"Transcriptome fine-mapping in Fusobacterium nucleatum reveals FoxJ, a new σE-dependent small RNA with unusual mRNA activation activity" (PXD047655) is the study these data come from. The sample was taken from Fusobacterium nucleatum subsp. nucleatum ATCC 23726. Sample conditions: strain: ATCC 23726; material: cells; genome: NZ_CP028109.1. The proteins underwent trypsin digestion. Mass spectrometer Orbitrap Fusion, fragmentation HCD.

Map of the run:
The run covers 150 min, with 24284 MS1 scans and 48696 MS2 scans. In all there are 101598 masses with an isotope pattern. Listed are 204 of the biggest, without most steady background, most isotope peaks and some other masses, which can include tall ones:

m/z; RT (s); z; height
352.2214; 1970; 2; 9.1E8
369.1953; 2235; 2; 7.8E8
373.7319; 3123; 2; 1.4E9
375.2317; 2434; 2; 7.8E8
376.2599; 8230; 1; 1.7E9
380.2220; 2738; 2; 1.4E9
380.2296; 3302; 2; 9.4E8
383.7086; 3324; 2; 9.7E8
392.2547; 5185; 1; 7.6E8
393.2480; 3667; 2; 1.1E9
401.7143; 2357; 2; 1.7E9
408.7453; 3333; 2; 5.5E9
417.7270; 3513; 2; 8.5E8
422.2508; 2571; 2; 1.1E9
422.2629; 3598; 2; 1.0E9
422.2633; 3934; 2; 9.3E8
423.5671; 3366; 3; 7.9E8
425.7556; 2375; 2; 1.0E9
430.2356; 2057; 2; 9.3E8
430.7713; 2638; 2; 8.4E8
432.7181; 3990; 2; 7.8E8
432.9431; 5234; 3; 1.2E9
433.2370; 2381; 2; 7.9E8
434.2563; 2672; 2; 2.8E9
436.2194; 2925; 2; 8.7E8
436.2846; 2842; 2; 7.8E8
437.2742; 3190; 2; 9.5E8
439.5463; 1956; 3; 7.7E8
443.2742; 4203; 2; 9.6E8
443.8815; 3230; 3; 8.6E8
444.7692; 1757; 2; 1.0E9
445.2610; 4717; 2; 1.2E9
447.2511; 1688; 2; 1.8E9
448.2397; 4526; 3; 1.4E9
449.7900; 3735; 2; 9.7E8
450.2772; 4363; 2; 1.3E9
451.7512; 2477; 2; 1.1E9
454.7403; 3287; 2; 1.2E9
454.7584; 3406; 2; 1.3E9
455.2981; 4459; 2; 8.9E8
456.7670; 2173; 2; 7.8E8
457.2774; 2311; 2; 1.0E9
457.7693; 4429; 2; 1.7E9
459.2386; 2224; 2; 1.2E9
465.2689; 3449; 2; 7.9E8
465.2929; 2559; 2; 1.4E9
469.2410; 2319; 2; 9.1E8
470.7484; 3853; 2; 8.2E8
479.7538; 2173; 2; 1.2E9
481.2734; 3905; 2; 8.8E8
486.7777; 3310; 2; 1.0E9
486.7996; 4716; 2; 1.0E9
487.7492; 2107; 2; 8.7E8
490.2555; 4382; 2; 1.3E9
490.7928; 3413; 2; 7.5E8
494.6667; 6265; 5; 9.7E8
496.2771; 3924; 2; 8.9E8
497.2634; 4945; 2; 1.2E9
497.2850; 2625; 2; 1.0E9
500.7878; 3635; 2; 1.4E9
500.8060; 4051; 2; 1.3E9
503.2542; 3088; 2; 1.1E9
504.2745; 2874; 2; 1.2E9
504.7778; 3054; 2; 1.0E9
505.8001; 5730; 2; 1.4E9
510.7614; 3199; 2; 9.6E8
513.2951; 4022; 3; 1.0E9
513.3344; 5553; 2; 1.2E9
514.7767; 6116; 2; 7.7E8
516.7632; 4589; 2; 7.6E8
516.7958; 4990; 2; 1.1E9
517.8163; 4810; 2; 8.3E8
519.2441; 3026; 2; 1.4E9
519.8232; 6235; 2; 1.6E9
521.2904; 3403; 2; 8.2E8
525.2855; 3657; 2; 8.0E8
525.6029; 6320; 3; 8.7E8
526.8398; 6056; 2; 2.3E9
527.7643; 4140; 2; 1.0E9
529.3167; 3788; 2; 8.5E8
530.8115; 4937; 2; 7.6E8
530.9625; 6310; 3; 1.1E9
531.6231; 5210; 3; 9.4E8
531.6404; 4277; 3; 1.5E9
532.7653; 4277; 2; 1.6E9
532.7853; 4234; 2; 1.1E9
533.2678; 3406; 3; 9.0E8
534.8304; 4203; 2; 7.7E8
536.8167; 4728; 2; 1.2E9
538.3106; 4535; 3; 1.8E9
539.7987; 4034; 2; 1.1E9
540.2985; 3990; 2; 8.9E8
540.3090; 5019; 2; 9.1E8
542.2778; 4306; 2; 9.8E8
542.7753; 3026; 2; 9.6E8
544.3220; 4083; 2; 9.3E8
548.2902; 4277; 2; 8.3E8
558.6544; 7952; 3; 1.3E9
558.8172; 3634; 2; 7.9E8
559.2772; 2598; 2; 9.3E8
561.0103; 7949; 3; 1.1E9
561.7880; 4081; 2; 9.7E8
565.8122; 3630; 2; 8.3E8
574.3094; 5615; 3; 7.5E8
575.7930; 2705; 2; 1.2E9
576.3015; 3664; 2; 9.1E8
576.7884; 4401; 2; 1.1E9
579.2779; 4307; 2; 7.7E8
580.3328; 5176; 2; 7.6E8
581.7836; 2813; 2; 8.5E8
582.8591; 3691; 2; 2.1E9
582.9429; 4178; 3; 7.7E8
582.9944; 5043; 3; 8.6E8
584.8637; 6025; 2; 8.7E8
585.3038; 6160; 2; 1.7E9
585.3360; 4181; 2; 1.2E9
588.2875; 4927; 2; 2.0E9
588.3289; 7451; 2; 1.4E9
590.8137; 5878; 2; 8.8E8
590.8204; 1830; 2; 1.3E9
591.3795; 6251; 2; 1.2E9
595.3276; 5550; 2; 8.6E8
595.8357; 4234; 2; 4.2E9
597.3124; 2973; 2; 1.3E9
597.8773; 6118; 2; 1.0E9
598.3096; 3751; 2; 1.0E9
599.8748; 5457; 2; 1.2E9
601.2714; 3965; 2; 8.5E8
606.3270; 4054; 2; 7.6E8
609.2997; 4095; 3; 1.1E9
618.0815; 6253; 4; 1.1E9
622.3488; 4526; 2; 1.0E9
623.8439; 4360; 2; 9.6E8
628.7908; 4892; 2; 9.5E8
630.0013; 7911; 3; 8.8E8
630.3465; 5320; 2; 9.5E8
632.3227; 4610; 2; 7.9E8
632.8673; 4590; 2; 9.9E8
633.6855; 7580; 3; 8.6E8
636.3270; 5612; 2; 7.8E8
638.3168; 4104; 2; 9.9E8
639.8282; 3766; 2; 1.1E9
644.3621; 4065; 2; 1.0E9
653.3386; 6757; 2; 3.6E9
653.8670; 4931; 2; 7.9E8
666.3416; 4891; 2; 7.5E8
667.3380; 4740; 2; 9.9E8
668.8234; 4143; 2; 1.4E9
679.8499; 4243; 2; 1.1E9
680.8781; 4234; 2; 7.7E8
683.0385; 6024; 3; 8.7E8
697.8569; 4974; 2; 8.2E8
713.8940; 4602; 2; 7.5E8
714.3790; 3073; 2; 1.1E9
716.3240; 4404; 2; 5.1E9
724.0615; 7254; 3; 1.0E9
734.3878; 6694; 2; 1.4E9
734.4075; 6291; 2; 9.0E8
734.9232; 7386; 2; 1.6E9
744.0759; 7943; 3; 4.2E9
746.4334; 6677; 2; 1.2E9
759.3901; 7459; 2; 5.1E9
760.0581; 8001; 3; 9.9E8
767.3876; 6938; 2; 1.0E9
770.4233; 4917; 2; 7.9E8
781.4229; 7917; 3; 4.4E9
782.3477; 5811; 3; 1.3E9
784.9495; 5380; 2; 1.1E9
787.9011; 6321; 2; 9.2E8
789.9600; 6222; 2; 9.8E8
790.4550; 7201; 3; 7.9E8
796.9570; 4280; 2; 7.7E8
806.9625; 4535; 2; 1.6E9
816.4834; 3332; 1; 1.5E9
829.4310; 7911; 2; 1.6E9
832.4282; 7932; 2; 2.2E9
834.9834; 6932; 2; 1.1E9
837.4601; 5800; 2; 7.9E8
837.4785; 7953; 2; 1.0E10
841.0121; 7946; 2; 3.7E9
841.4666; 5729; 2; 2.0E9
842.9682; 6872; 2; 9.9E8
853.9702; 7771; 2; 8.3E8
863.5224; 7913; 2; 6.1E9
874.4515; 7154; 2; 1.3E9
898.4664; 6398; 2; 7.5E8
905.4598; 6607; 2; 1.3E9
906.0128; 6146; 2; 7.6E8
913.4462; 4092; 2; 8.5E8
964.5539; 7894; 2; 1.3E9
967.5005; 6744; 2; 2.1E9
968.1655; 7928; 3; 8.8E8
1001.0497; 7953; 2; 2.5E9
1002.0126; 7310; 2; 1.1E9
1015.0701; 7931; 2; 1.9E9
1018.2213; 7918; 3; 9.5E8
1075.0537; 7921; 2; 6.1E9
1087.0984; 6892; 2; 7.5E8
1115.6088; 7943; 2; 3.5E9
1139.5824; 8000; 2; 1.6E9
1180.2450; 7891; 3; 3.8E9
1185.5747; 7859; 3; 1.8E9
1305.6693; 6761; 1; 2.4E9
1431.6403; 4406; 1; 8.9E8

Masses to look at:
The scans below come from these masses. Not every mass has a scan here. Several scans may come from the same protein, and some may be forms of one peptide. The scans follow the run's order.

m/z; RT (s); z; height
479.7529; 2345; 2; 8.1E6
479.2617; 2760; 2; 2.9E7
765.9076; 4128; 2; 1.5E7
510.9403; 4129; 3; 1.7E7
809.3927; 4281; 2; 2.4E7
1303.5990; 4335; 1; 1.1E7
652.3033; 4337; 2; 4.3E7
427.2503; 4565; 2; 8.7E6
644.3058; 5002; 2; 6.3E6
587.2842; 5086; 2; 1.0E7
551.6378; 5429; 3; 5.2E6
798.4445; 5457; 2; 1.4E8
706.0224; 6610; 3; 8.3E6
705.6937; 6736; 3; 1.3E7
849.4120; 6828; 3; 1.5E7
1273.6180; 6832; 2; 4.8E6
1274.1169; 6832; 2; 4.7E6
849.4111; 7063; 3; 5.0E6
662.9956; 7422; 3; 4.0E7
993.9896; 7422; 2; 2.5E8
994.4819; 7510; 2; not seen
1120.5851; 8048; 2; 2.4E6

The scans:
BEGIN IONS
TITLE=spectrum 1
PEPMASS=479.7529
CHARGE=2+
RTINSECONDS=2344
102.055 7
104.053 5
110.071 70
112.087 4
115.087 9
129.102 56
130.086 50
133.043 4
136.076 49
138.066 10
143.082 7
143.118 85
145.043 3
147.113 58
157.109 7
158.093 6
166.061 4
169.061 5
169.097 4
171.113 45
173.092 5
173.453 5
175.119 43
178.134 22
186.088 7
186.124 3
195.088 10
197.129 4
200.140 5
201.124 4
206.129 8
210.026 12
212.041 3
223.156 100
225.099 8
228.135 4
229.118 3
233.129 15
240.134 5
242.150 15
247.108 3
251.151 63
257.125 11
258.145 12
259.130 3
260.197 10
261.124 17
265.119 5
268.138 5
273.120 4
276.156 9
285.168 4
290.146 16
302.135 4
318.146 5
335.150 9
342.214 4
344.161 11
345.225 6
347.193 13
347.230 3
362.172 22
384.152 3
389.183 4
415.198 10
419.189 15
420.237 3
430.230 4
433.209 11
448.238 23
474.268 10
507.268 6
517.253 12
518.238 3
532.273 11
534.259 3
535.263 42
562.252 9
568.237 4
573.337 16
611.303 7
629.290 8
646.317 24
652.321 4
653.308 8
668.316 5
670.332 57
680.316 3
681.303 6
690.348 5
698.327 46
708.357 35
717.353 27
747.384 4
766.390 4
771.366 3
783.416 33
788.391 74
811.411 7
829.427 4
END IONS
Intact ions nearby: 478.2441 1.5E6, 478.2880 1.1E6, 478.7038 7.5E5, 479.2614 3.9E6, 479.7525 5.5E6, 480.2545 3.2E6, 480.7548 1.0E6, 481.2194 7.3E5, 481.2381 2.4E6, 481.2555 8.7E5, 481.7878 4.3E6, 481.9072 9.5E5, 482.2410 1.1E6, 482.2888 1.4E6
Candidate: HLPYTAEK, highly likely, 85%
Peak labels:
a2: 223.156
imm. H: 110.071
b2: 251.151
y1: 147.113
y1-18: 129.102
y1-17: 130.086
imm. Y: 136.076
y6: 708.357
y4: 448.238
internal-PYT: 362.172
y3: 347.193
y2-18: 258.145
internal-PYTA: 433.209
internal-PYT-18: 344.161
internal-PYTAE: 562.252
y2: 276.156
y5: 611.303
imm. E: 102.055
y6-18: 690.348
internal-TAE: 302.135
y4-18: 430.230
y2-17: 259.130
Likely interfering peptide: AVAANIEDR [z=2] - b2 171.113, y1 175.119, b3 242.150, y2 290.146, y3 419.189, y4 532.273, y5 646.317, y6 717.353, y7 788.391

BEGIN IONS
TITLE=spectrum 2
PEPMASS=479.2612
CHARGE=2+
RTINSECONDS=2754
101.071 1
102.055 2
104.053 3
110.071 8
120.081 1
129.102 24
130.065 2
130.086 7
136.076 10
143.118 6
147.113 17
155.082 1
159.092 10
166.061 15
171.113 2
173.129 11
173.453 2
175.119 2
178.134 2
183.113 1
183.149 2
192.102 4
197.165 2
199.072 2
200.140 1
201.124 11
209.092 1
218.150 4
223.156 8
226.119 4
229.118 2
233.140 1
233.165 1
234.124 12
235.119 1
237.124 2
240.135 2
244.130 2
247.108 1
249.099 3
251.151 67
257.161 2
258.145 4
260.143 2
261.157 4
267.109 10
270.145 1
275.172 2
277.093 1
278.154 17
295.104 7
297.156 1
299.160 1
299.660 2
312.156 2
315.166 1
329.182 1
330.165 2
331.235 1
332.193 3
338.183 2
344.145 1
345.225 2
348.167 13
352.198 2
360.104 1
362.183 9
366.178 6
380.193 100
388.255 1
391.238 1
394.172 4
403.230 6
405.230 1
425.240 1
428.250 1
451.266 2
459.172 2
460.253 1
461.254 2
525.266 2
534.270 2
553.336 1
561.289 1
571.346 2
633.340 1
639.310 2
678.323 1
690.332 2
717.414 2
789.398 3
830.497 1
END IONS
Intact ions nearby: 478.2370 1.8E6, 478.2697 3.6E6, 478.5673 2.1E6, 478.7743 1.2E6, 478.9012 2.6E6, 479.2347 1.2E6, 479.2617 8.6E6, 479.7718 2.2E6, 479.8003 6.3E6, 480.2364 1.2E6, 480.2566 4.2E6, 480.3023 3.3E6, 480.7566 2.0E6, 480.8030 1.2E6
Candidate: HLPYTAQK, less likely, 25%
Peak labels:
b2: 251.151
y1-18: 129.102
y1: 147.113
imm. Y: 136.076
imm. H: 110.071
a2: 223.156
y1-17: 130.086
y2-17: 258.145
y2-18: 257.161
y2: 275.172
imm. Q: 101.071
b2-18: 233.140
y3-17: 329.182
y5-17^2: 297.156
Likely interfering peptide: AVVEDDLAK [z=2] - b2 171.113, y2 218.150, y3 331.235, y5 561.289, y6 690.332, y7 789.398

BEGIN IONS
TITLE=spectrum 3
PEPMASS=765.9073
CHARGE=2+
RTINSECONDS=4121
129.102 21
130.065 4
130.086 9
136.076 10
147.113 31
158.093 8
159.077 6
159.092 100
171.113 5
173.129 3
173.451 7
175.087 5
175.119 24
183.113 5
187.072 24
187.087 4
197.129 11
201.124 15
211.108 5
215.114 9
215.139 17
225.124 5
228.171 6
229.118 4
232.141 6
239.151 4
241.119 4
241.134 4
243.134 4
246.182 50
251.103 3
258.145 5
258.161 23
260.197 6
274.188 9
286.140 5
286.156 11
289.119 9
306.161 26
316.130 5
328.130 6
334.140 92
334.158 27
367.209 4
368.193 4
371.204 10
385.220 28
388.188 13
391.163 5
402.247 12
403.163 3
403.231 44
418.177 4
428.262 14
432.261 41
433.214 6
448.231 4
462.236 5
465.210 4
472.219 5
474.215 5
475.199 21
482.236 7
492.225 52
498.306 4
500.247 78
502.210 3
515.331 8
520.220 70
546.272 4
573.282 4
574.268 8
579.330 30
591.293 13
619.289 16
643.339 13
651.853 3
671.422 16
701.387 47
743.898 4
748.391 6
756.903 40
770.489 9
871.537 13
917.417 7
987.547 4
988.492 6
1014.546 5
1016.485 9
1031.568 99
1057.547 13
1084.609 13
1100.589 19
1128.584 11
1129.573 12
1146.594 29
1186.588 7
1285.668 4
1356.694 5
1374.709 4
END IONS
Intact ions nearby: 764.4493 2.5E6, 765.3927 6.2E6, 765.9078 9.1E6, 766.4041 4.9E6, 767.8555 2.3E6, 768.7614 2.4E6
Candidate: EVRN(deam)C(cam)TVGVIGLGR, almost certain, 99%
Peak labels:
y10: 1031.568
b4: 500.247
y13^2: 701.387
precursor-18^2: 756.903
y11: 1146.594
b3: 385.220
y1: 175.119
y7: 671.422
a2: 201.124
y9: 871.537
y12-17^2: 643.339
b10: 1129.573
y4: 402.247
y11-18: 1128.584
internal-VRN(deam): 371.204
b9: 1016.485
y2-17: 215.114
y8: 770.489
y5: 515.331
y1-17: 158.093
b11: 1186.588
b4-18: 482.236
b8: 917.417
a9: 988.492
y2: 232.141
internal-TVG: 258.145
y10-17: 1014.546
b2-18: 211.108
b13: 1356.694
internal-C(cam)TVG: 418.177
b3-18: 367.209
b3-17: 368.193
b2: 229.118
y12-17: 1285.668
y5-17: 498.306
y12^2: 651.853

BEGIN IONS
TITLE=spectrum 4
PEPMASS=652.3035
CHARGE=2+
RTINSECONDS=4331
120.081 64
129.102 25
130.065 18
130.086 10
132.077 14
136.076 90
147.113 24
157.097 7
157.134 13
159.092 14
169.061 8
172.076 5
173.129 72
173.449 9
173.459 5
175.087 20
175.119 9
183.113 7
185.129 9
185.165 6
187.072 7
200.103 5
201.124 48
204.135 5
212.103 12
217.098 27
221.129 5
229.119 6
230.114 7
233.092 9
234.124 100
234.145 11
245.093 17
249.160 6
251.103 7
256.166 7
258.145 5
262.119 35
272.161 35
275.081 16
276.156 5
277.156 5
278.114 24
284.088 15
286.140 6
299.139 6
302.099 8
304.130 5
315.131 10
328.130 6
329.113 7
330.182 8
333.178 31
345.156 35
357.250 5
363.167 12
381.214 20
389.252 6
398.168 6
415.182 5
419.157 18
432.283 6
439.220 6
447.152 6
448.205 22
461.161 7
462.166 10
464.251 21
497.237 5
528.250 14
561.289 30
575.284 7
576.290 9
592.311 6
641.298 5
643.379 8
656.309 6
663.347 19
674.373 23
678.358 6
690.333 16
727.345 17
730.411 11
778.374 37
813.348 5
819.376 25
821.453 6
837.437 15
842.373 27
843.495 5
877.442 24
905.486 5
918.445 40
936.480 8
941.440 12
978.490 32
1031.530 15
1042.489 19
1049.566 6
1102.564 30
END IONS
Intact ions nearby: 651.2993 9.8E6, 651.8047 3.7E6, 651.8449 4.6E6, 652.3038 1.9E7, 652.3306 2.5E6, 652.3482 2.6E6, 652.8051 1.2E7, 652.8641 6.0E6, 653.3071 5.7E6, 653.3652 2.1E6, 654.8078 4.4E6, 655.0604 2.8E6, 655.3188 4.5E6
Candidate: NFTVDAQM(ox)FSK, almost certain, 99%
Peak labels:
a2: 234.124
imm. F: 120.081
y7-64: 778.374
b3-18: 345.156
b2: 262.119
y9-64: 978.490
y7: 842.373
y1-18: 129.102
y8-64: 877.442
y1: 147.113
y4-64: 464.251
y3: 381.214
y6-64: 663.347
y9: 1042.489
y6: 727.345
b2-17: 245.093
y4: 528.250
b3: 363.167
y8: 941.440
y2: 234.145
internal-DAQM(ox): 462.166
internal-DAQ: 315.131
y1-17: 130.086
internal-VDA: 286.140
y5: 656.309
y5-64: 592.311
Likely interfering peptide: NC(cam)WISPNTAIK [z=2] - b2 275.081, y4 432.283, b3 461.161, y6 643.379, y7 730.411, y8 843.495

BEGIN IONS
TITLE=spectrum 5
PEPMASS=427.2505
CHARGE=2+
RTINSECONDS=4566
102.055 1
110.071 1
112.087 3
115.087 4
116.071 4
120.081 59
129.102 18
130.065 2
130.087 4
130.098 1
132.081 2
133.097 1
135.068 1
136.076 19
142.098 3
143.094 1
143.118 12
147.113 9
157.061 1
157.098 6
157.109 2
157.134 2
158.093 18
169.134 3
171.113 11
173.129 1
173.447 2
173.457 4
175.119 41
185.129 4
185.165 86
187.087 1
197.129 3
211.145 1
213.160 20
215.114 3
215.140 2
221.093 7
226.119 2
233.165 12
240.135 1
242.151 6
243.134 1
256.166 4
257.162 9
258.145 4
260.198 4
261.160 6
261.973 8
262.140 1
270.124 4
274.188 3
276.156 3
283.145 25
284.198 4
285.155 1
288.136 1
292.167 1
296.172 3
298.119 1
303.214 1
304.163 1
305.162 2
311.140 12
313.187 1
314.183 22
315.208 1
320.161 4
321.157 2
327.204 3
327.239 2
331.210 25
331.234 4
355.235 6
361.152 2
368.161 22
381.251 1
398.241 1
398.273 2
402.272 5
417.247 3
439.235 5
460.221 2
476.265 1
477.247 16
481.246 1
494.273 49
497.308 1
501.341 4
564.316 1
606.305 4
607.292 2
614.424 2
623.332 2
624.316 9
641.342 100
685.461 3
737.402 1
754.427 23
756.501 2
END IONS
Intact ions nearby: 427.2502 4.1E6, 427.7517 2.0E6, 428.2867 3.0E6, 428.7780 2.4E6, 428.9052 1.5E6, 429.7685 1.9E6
Candidate: VLFYGVR, almost certain, 99%
Peak labels:
y5: 641.342
a2: 185.165
imm. F: 120.081
y4: 494.273
y1: 175.119
y3: 331.210
internal-FY-28: 283.145
y6: 754.427
y3-17: 314.183
internal-FYG: 368.161
b2: 213.160
imm. Y: 136.076
internal-GV-28: 129.102
y1-17: 158.093
y4-17: 477.247
internal-LF-28: 233.165
internal-FY: 311.140
y5-17: 624.316
y2-17: 257.162
internal-YG: 221.093
internal-GV: 157.098
internal-LF: 261.160
internal-YGV: 320.161
y2: 274.188
imm. R-17: 112.087
y1-18: 157.109
y4-18: 476.265
internal-LFYG: 481.246
y6-17: 737.402

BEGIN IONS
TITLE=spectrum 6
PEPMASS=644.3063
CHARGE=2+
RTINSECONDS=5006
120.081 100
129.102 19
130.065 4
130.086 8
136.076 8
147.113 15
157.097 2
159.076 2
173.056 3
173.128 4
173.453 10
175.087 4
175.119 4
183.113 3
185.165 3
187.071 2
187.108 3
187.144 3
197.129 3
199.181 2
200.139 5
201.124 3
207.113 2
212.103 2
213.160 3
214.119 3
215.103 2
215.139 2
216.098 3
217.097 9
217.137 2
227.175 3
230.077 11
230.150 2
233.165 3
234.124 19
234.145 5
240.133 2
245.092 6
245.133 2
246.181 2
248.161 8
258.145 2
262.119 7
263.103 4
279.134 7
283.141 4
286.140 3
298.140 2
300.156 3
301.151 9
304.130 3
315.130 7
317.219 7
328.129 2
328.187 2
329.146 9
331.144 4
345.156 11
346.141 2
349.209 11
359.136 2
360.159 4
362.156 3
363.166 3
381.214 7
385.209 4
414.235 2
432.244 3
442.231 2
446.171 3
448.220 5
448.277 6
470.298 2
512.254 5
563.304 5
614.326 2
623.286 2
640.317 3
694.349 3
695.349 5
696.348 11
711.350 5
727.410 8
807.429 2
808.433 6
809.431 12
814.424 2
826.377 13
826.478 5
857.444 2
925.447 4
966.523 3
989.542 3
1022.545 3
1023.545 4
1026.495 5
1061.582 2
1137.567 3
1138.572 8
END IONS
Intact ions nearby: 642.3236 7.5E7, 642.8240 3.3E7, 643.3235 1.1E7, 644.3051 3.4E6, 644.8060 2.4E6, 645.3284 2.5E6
Relative to scan 4, this peptide measures about 15.99 Da lighter. Shared peaks include scan 4's b2, b3, y1, y2 and y3. Shifted by that mass: scan 4's y4 to 512.254, y5 to 640.317, y6 to 711.350, y7 to 826.377, y8 to 925.447.
Candidate: NFTVDAQMFSK, almost certain, 99%
Peak labels:
imm. F: 120.081
y1-18: 129.102
a2: 234.124
y1: 147.113
y7: 826.377
b3-18: 345.156
y1-17: 130.086
y3: 381.214
internal-DAQ: 315.130
b2: 262.119
b2-17: 245.092
y6: 711.350
y9: 1026.495
y2: 234.145
y4: 512.254
internal-AQM: 331.144
y8: 925.447
internal-VDA: 286.140
internal-DAQM: 446.171
y5: 640.317
b3: 363.166
y5-17: 623.286
b3-17: 346.141

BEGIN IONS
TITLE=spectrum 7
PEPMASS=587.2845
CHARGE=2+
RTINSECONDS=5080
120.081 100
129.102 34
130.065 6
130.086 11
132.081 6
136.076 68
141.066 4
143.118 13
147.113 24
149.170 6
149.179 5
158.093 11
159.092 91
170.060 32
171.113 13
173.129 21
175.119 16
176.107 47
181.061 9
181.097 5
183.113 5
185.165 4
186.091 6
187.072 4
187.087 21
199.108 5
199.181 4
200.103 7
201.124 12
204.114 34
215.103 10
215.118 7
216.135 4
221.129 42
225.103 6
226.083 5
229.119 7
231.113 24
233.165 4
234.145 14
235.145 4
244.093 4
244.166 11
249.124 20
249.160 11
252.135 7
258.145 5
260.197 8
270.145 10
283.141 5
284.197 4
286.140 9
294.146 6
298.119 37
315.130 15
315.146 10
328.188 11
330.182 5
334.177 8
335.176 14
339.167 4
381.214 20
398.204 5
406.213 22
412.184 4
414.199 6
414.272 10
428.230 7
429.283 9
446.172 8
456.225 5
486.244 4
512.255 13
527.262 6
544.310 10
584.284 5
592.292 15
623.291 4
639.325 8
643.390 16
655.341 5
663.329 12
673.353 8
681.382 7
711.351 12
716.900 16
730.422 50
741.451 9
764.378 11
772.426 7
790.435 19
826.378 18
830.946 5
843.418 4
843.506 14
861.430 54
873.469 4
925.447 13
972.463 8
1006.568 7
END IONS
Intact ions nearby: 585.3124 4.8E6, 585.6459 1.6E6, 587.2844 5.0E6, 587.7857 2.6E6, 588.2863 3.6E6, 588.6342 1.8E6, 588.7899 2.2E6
Relative to scan 6, the neutral mass is about 114.04 Da lighter. The peaks in common include scan 6's y1, y2, y3, y4, y6, y7 and y8. Moved by the same mass: scan 6's b3 to 249.124 (b2 here).
Candidate: FTVDAQMFSK, almost certain, 99%
Peak labels:
imm. F: 120.081
a2: 221.129
y1-18: 129.102
b2-18: 231.113
y1: 147.113
y3: 381.214
b2: 249.124
y7: 826.378
internal-DAQ: 315.130
y2: 234.145
y4: 512.255
y8: 925.447
y6: 711.351
y1-17: 130.086
internal-VDA: 286.140
internal-DAQM: 446.172
internal-VDAQ: 414.199
b3-18: 330.182
y2-18: 216.135
y5-17: 623.291

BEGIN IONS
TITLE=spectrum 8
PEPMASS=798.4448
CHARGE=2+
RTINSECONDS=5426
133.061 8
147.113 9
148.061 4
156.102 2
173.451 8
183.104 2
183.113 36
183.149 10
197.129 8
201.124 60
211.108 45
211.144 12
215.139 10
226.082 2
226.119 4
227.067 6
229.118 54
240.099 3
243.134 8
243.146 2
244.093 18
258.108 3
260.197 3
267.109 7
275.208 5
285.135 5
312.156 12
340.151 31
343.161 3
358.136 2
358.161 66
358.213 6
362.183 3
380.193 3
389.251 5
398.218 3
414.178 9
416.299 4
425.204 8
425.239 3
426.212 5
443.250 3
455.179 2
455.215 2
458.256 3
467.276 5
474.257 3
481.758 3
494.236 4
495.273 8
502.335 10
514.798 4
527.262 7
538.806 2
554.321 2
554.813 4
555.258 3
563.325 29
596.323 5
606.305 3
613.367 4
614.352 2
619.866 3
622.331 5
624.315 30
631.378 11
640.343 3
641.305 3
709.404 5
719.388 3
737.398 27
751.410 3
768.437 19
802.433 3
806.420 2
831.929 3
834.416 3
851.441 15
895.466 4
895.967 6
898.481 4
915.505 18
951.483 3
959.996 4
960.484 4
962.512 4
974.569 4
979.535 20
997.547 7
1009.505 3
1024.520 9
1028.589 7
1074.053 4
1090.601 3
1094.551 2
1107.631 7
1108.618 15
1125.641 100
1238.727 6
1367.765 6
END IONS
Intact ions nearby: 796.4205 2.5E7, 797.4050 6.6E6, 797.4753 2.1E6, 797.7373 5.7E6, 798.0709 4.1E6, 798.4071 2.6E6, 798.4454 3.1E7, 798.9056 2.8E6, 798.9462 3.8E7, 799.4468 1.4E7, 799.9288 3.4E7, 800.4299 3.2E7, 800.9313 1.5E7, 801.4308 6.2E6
Candidate: EVEIPLFHELNKK, almost certain, 99%
Peak labels:
y9: 1125.641
b3: 358.161
a2: 201.124
b2: 229.118
b2-18: 211.108
b3-18: 340.151
internal-PLFHE: 624.315
y9^2: 563.325
internal-PLFHEL: 737.398
y6: 768.437
y7: 915.505
y9-17: 1108.618
internal-IP: 211.144
y5: 631.378
internal-IP-28: 183.149
internal-EI-28: 215.139
y4: 502.335
y1: 147.113
internal-FHE: 414.178
internal-PLFH: 495.273
internal-EI: 243.134
internal-HE: 267.109
y8: 1028.589
y9-18: 1107.631
internal-LFHE: 527.262
y10: 1238.727
internal-PLF: 358.213
y11: 1367.765
y2: 275.208
internal-FH: 285.135
y3: 389.251
internal-HELN: 494.236
y7-17: 898.481
y5-18: 613.367
y8^2: 514.798
y9-17^2: 554.813
y10^2: 619.866
y7^2: 458.256
y6-17: 751.410
internal-HEL-18: 362.183
internal-HEL: 380.193
internal-LFH: 398.218
b8-18^2: 474.257
y5-17: 614.352
y9-18^2: 554.321
internal-NK: 243.146
b9: 1094.551

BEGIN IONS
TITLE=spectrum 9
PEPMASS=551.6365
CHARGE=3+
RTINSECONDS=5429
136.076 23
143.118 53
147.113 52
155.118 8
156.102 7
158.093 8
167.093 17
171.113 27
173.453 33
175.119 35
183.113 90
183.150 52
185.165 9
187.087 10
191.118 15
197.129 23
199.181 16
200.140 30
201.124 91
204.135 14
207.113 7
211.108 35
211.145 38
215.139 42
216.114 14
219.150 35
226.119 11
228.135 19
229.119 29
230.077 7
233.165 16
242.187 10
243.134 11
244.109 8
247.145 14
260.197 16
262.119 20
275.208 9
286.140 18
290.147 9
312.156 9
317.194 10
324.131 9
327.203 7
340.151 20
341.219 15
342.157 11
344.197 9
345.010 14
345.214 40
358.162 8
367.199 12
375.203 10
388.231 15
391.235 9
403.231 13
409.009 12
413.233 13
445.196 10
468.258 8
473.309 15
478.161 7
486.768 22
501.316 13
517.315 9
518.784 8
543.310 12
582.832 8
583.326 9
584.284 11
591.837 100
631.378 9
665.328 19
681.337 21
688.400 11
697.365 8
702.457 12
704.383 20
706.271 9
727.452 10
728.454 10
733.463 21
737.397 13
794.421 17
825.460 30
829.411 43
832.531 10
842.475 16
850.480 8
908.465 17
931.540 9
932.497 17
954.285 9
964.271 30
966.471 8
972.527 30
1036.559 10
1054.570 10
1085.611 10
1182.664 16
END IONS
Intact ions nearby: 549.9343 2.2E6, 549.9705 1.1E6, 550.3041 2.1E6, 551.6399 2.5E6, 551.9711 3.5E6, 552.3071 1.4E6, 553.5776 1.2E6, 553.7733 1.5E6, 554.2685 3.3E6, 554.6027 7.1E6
Compared with scan 8, this peptide measures about 57.01 Da heavier. Shared peaks include that scan's b2, b3, y1, y2 and y5. Shifted by that mass, divided by the ion's charge: that scan's y6 to 825.460, y7 to 972.527, y7^2 to 486.768, y8 to 1085.611, y8^2 to 543.310.
Candidate: EVEIPLFH(cam)ELNKK, more likely than not, 70%
Peak labels:
y9^2: 591.837
a2: 201.124
y1: 147.113
b2-18: 211.108
y7: 972.527
y6: 825.460
b2: 229.119
y7^2: 486.768
b11-17^2: 681.337
y11-17^2: 704.383
b3-18: 340.151
internal-PLFH(cam)EL: 794.421
y9: 1182.664
y6^2: 413.233
y8^2: 543.310
internal-LFH(cam)E: 584.284
y8: 1085.611
y5: 631.378
y9-17^2: 583.326
y2: 275.208
b3: 358.162
y9-18^2: 582.832

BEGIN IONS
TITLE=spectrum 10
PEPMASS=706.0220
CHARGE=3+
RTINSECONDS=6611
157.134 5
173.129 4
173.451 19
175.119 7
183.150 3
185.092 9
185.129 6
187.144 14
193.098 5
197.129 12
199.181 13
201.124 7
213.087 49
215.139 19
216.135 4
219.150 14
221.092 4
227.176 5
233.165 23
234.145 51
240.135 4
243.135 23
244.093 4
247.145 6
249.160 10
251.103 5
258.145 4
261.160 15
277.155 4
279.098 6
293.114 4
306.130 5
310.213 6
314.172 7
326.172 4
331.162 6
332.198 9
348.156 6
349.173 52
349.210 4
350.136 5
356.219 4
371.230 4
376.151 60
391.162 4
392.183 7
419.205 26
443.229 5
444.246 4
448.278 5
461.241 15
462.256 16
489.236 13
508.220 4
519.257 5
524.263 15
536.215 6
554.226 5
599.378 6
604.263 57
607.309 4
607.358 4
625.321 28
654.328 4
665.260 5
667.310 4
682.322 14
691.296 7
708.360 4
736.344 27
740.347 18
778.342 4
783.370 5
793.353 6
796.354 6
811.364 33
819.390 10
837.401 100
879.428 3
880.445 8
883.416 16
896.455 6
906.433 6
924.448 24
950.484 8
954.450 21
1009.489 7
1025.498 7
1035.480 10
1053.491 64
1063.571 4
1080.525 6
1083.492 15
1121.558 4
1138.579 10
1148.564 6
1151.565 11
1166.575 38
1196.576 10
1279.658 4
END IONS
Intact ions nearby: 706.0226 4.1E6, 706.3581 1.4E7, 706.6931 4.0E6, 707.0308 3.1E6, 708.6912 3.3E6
Candidate: KEGFGYELELIPDYLN(deam)SK, almost certain, 99%
Peak labels:
y7: 837.401
b9: 1053.491
internal-PDY: 376.151
internal-PDYLN(deam): 604.263
y3: 349.173
y2: 234.145
internal-PD: 213.087
b10: 1166.575
b7: 811.364
y5: 625.321
y7^2: 419.205
b8: 924.448
internal-EL: 243.135
internal-EL-28: 215.139
y6: 740.347
y4: 462.256
b6: 682.322
internal-IPDY: 489.236
internal-LI-28: 199.181
y7-18: 819.390
internal-YL-28: 249.160
a10: 1138.579
b9-18: 1035.480
internal-PD-28: 185.092
y8: 950.484
internal-PDYLN(deam)S: 691.296
internal-DYL: 392.183
a9: 1025.498
a8: 896.455
internal-DY: 279.098
y3-18: 331.162
b8-18: 906.433
b10-18: 1148.564
b7-18: 793.353
internal-LI: 227.176
internal-DY-28: 251.103
internal-GYE: 350.136
internal-GY-28: 193.098
b5: 519.257
a7: 783.370
b2-18: 240.135
internal-YE: 293.114
y5-18: 607.309
b2: 258.145
y4-18: 444.246
internal-GY: 221.092
internal-YL: 277.155
y2-18: 216.135
y9: 1063.571
internal-EGFG: 391.162
internal-IPD: 326.172
internal-LEL: 356.219
b11: 1279.658
a6: 654.328

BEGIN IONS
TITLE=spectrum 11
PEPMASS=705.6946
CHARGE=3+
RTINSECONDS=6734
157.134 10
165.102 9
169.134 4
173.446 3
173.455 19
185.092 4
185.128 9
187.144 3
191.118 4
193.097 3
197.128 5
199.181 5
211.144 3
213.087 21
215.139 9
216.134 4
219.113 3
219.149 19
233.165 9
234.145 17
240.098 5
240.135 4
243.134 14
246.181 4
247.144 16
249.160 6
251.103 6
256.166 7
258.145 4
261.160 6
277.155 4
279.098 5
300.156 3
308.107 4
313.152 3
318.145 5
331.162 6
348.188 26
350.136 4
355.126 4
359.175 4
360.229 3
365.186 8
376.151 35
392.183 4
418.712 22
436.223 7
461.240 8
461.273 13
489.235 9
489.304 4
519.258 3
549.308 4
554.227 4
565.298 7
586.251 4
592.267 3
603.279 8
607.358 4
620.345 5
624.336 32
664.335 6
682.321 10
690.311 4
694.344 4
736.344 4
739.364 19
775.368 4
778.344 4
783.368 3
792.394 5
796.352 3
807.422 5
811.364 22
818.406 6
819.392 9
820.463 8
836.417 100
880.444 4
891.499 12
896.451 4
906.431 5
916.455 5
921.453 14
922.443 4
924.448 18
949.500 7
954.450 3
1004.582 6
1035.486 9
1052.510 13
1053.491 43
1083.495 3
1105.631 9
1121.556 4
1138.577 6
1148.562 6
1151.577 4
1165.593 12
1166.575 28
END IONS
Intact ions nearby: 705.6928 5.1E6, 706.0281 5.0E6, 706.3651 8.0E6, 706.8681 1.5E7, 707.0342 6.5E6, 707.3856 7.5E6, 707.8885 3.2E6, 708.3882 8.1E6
Relative to scan 10, the neutral mass is about 0.98 Da lighter. The peaks in common include that scan's b2, b5, b6, b7, b8, b9, b10 and y2. Shifted by that mass: scan 10's y3 to 348.188, y4 to 461.273, y5 to 624.336, y6 to 739.364, y7 to 836.417.
Candidate: KEGFGYELELIPDYLNSK, almost certain, 99%
Peak labels:
y7: 836.417
b9: 1053.491
internal-PDY: 376.151
y5: 624.336
b10: 1166.575
y3: 348.188
b7: 811.364
y7^2: 418.712
internal-PD: 213.087
y6: 739.364
b8: 924.448
y2: 234.145
internal-EL: 243.134
y4: 461.273
b6: 682.321
internal-EL-28: 215.139
internal-IPDY: 489.235
b9-18: 1035.486
y7-17: 819.392
internal-PDYLN: 603.279
y8: 949.500
a10: 1138.577
internal-DY-28: 251.103
y3-17: 331.162
internal-YL-28: 249.160
b10-18: 1148.562
y7-18: 818.406
b8-18: 906.431
internal-DY: 279.098
internal-PDYLNS: 690.311
b2: 258.145
internal-PD-28: 185.092
y2-18: 216.134
internal-GYE: 350.136
internal-YL: 277.155
internal-DYL: 392.183
b2-18: 240.135
a8: 896.451
internal-IP: 211.144
b5: 519.258
a7: 783.368
Likely interfering peptide: FVIMNLEGFDVK [z=2] - y2 246.181, b2 247.144, b3 360.229, y5 565.298, y6 694.344, y7 807.422, y9 1052.510, y10 1165.593

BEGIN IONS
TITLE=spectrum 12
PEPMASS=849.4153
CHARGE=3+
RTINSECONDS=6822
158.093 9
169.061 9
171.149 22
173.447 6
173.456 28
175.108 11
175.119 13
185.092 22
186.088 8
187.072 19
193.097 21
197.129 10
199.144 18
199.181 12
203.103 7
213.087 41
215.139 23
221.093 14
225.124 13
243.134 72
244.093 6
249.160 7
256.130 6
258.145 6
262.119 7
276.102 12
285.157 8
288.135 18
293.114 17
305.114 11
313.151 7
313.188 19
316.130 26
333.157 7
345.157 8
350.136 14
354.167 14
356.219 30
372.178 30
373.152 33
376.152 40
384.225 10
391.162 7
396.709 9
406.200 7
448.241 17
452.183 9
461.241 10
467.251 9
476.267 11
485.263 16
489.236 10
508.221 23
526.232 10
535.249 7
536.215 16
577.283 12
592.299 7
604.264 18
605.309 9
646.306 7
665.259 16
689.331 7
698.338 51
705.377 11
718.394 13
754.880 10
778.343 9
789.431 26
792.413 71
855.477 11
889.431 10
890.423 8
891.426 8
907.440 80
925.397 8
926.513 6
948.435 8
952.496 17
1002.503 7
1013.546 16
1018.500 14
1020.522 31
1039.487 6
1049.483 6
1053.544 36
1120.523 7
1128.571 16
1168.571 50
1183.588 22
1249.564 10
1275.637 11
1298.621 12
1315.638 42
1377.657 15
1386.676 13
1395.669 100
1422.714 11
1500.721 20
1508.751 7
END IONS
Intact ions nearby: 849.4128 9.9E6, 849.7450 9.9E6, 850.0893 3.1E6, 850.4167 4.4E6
Candidate: EGFGYELELIPDYLN(deam)SKETAEK, almost certain, 99%
Peak labels:
y12: 1395.669
y8: 907.440
y7: 792.413
y12^2: 698.338
internal-PDY: 376.152
b4-18: 373.152
y9: 1020.522
internal-ELE: 372.178
internal-LEL: 356.219
b3-18: 316.130
y10: 1183.588
b2: 187.072
internal-PDYLN(deam): 604.264
y4: 448.241
internal-ELEL: 485.263
b6-18: 665.259
b5-18: 536.215
y12-18: 1377.657
internal-ELE-18: 354.167
internal-GYE: 350.136
y5: 577.283
y11: 1298.621
y6: 705.377
y13^2: 754.880
internal-IPDY: 489.236
y8-18: 889.431
b7-18: 778.343
b2-18: 169.061
y7^2: 396.709
b8: 925.397
y13: 1508.751
y12-18^2: 689.331
b4: 391.162
internal-GFG: 262.119
internal-YEL: 406.200
y10^2: 592.299
y2-18: 258.145

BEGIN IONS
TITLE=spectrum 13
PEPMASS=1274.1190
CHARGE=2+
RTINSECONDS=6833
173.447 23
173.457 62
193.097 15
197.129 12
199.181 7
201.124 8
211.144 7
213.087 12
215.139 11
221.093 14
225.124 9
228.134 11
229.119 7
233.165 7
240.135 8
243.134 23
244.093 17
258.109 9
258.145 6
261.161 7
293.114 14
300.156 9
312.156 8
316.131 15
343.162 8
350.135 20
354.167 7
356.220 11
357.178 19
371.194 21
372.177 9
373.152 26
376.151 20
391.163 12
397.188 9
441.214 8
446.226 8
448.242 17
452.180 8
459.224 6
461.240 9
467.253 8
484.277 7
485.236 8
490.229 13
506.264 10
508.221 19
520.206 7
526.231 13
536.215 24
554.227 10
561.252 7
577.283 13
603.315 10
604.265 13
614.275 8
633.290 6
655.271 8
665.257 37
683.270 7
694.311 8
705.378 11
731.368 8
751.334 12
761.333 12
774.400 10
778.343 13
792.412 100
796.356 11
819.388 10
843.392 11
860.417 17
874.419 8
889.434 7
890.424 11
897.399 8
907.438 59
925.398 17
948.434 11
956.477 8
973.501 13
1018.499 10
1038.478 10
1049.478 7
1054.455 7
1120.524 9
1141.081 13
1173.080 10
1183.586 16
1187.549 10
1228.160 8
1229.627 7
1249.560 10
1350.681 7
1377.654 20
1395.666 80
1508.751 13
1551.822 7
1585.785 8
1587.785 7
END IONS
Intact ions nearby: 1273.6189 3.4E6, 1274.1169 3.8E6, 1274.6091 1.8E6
Candidate: EGFGYELELIPDYLN(deam)SKETAEK isolated at M+1, highly likely, 90%
Peak labels:
y7: 792.412
y12: 1395.666
y8: 907.438
b6-18: 665.257
b4-18: 373.152
b5-18: 536.215
internal-GYE: 350.135
internal-PDY: 376.151
y12-18: 1377.654
b8: 925.398
y4: 448.242
y10: 1183.586
b3-18: 316.131
internal-PDYLN(deam): 604.265
y13: 1508.751
b7-18: 778.343
y5: 577.283
a5: 526.231
b4: 391.163
internal-LEL: 356.220
y6: 705.378
b7: 796.356
b5: 554.227
y7-18: 774.400
b9: 1038.478
internal-ELE: 372.177
internal-SKET: 446.226
a8: 897.399
a6: 655.271
b6: 683.270
internal-ELE-18: 354.167
y8-18: 889.434
y2-18: 258.145

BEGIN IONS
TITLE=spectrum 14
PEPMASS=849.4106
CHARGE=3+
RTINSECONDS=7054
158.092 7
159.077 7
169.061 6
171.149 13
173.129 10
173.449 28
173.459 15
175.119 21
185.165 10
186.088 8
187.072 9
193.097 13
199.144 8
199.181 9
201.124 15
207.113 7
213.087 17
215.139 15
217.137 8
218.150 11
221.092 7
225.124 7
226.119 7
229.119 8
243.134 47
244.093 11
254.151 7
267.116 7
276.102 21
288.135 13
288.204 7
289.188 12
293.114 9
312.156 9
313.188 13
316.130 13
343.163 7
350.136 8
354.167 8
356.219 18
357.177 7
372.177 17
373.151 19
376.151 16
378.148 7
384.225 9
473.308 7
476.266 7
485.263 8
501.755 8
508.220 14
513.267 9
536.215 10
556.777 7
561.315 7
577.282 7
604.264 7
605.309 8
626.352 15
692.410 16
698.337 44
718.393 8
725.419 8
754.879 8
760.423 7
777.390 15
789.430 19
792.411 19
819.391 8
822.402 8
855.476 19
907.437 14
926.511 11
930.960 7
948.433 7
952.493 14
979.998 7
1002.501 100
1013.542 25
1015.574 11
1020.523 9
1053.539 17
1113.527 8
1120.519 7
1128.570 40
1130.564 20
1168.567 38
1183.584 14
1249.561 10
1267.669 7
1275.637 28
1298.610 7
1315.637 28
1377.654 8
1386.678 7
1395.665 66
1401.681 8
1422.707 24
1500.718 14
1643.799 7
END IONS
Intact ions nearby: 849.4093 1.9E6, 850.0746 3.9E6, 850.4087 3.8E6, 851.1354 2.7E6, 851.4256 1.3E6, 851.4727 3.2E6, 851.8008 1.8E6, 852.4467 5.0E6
The same precursor as scan 12, but 4 min later. Shared peaks include scan 12's y7, y8, y9, y10, y11, y12, y12^2 and y13^2.
Candidate: EGFGYELELIPDYLN(deam)SKETAEK, highly likely, 90%
Peak labels:
y12: 1395.665
y12^2: 698.337
y7: 792.411
b4-18: 373.151
internal-LEL: 356.219
internal-ELE: 372.177
internal-PDY: 376.151
y8: 907.437
y10: 1183.584
b3-18: 316.130
b5-18: 536.215
y9: 1020.523
b2: 187.072
internal-GYE: 350.136
y9-18^2: 501.755
y13^2: 754.879
internal-ELE-18: 354.167
y12-18: 1377.654
internal-ELEL: 485.263
y11: 1298.610
internal-PDYLN(deam): 604.264
y5: 577.282
a2: 159.077
b2-18: 169.061

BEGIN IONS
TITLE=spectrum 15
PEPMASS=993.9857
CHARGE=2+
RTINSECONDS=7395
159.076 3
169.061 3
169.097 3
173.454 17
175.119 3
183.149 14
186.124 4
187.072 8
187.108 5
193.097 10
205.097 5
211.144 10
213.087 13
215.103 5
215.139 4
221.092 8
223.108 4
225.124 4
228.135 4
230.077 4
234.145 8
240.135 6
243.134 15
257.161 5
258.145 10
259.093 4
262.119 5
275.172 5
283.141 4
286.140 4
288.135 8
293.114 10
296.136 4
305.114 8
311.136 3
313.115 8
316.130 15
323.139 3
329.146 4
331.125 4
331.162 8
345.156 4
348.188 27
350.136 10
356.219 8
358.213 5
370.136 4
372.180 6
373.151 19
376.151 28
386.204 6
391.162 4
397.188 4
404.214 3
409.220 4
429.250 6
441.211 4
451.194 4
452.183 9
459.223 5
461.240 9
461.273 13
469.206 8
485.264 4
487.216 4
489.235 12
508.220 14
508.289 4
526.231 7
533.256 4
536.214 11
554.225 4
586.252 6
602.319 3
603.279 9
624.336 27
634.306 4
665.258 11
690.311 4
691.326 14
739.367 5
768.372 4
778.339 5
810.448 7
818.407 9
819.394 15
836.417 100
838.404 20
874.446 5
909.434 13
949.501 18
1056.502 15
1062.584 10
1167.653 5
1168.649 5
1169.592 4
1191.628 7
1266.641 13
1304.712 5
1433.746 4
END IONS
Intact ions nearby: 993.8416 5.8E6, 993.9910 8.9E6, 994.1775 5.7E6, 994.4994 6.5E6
Against scan 11, this peptide measures about 128.11 Da lighter. The peaks in common include scan 11's y2, y3, y4, y5, y6, y7 and y8. Shifted by that mass: that scan's b5 to 391.162 (b4 here), b6 to 554.225 (b5 here).
Candidate: EGFGYELELIPDYLNSK, almost certain, 99%
Peak labels:
y7: 836.417
internal-PDY: 376.151
y3: 348.188
y5: 624.336
b4-18: 373.151
y8: 949.501
b3-18: 316.130
y7-17: 819.394
y4: 461.273
internal-IPDY: 489.235
b6-18: 665.258
b5-18: 536.214
internal-GYE: 350.136
y9: 1062.584
internal-PDYLN: 603.279
y7-18: 818.407
y2: 234.145
internal-LEL: 356.219
y3-17: 331.162
b2: 187.072
y10: 1191.628
a5: 526.231
internal-ELE: 372.180
y11: 1304.712
b7-18: 778.339
y6: 739.367
internal-GFG: 262.119
internal-PDYLNS: 690.311
internal-ELEL: 485.264
b5: 554.225
b4: 391.162
y12: 1433.746
b2-18: 169.061
a2: 159.076

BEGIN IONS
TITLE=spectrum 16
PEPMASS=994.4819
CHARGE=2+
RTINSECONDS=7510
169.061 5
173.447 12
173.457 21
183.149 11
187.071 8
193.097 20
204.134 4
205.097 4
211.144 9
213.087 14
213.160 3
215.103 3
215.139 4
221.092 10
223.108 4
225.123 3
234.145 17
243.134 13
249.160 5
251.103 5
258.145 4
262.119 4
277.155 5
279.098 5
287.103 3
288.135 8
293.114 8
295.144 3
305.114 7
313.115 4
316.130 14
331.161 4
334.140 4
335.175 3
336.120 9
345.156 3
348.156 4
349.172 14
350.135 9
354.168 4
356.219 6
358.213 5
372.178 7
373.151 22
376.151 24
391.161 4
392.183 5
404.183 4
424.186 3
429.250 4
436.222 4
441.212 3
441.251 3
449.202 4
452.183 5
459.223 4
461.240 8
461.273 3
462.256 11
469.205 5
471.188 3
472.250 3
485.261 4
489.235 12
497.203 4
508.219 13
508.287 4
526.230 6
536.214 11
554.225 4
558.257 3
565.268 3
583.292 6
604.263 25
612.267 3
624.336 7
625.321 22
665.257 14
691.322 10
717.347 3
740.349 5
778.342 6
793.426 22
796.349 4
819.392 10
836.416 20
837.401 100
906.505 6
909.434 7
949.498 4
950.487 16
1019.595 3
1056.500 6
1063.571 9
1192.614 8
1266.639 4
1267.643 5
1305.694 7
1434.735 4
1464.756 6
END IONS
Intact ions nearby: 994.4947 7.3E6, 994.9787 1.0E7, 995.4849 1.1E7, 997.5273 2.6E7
Against scan 15, the neutral mass is about 0.99 Da heavier. Recurring here: scan 15's b2, b4, b5 and y2. Shifted by that mass: that scan's y3 to 349.172, y4 to 462.256, y5 to 625.321, y6 to 740.349, y7 to 837.401.
Candidate: EGFGYELELIPDYLN(deam)SK, almost certain, 99%
Peak labels:
y7: 837.401
internal-PDYLN(deam): 604.263
internal-PDY: 376.151
b4-18: 373.151
y5: 625.321
y2: 234.145
y8: 950.487
b3-18: 316.130
y3: 349.172
b6-18: 665.257
internal-IPDY: 489.235
y4: 462.256
b5-18: 536.214
y7-18: 819.392
y9: 1063.571
internal-GYE: 350.135
y10: 1192.614
b2: 187.071
internal-ELE: 372.178
y11: 1305.694
internal-LEL: 356.219
a5: 526.230
b7-18: 778.342
y6: 740.349
b2-18: 169.061
internal-DYL: 392.183
internal-GFG: 262.119
internal-ELEL: 485.261
b3: 334.140
b5: 554.225
y3-18: 331.161
internal-ELE-18: 354.168
b7: 796.349
b4: 391.161
internal-FGYE: 497.203
y12: 1434.735

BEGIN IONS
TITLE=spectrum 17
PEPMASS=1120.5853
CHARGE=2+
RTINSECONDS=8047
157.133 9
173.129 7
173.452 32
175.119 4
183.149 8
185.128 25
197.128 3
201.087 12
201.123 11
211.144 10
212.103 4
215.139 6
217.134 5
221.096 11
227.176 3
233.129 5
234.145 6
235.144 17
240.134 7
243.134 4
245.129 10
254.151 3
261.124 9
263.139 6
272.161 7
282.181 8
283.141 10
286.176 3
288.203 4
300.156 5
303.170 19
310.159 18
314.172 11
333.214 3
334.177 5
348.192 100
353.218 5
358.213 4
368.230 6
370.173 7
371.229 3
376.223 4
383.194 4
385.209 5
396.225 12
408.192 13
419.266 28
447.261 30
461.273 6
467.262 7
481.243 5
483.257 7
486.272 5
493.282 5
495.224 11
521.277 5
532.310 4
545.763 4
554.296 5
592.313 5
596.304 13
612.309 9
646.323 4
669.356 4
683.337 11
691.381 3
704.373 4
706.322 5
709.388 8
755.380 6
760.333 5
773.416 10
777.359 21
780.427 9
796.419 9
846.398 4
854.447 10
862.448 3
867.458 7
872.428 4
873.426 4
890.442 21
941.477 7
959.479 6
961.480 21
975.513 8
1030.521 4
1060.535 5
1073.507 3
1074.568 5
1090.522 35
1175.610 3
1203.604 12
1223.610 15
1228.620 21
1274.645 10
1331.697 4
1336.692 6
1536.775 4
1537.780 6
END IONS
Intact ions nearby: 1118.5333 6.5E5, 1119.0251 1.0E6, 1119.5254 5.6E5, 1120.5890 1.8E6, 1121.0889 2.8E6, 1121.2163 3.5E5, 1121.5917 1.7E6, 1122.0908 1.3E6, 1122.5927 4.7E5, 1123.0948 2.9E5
Candidate: LAYVPFYSPNAIAELAVSLAM, almost certain, 99%
Peak labels:
b3: 348.192
b4: 447.261
a4: 419.266
b2: 185.128
b11: 1223.610
internal-PNAIAE: 596.304
internal-PFY: 408.192
internal-PNAI: 396.225
internal-IAE: 314.172
internal-PFYS: 495.224
y2: 221.096
b7: 854.447
internal-PNA: 283.141
a2: 157.133
internal-PNAIA: 467.262
b8: 941.477
internal-SPNA: 370.173
internal-SLA: 272.161
b14 isotope: 1537.780
b12: 1336.692
y3: 334.177
internal-PFYSPN: 706.322
internal-AIAE: 385.209
b14: 1536.775
internal-LAVS: 371.229
internal-SLA-18: 254.151
b6: 691.381

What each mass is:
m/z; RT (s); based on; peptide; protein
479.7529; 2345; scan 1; HLPYTAEK; pdxB
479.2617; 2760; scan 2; HLPYTAQK (only a guess); a variant or close relative of pdxB, if the peptide is right
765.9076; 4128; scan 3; EVRN(deam)C(cam)TVGVIGLGR; pdxB
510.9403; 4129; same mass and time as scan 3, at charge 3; EVRN(deam)C(cam)TVGVIGLGR; pdxB
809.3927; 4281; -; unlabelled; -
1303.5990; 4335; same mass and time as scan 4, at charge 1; NFTVDAQM(ox)FSK; pdxB
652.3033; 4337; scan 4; NFTVDAQM(ox)FSK; pdxB
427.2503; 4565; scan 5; VLFYGVR; pdxB
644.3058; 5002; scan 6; NFTVDAQMFSK; pdxB
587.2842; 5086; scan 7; FTVDAQMFSK; pdxB
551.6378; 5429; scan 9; EVEIPLFH(cam)ELNKK (uncertain); pdxB, if the peptide is right
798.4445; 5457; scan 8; EVEIPLFHELNKK; pdxB
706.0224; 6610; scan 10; KEGFGYELELIPDYLN(deam)SK; pdxB
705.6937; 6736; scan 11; KEGFGYELELIPDYLNSK; pdxB
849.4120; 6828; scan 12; EGFGYELELIPDYLN(deam)SKETAEK; pdxB
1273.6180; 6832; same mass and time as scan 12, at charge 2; EGFGYELELIPDYLN(deam)SKETAEK; pdxB
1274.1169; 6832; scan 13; EGFGYELELIPDYLN(deam)SKETAEK isolated at M+1; pdxB
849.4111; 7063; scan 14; EGFGYELELIPDYLN(deam)SKETAEK; pdxB
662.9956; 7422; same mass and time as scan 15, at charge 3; EGFGYELELIPDYLNSK; pdxB
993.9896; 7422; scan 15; EGFGYELELIPDYLNSK; pdxB
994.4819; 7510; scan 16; EGFGYELELIPDYLN(deam)SK; pdxB
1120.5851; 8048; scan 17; LAYVPFYSPNAIAELAVSLAM; pdxB

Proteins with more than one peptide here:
- Scans 1, 3, 4, 5, 6, 7, 8, 10, 11, 12, 13, 14, 15, 16 and 17: 10 peptides of 4-phosphoerythronate dehydrogenase (pdxB, D5RE86). These scans cover residues 3-44, 97-117, 122-129 and 134-158 of its 338 residues. Scans 2 and 9 may belong here too.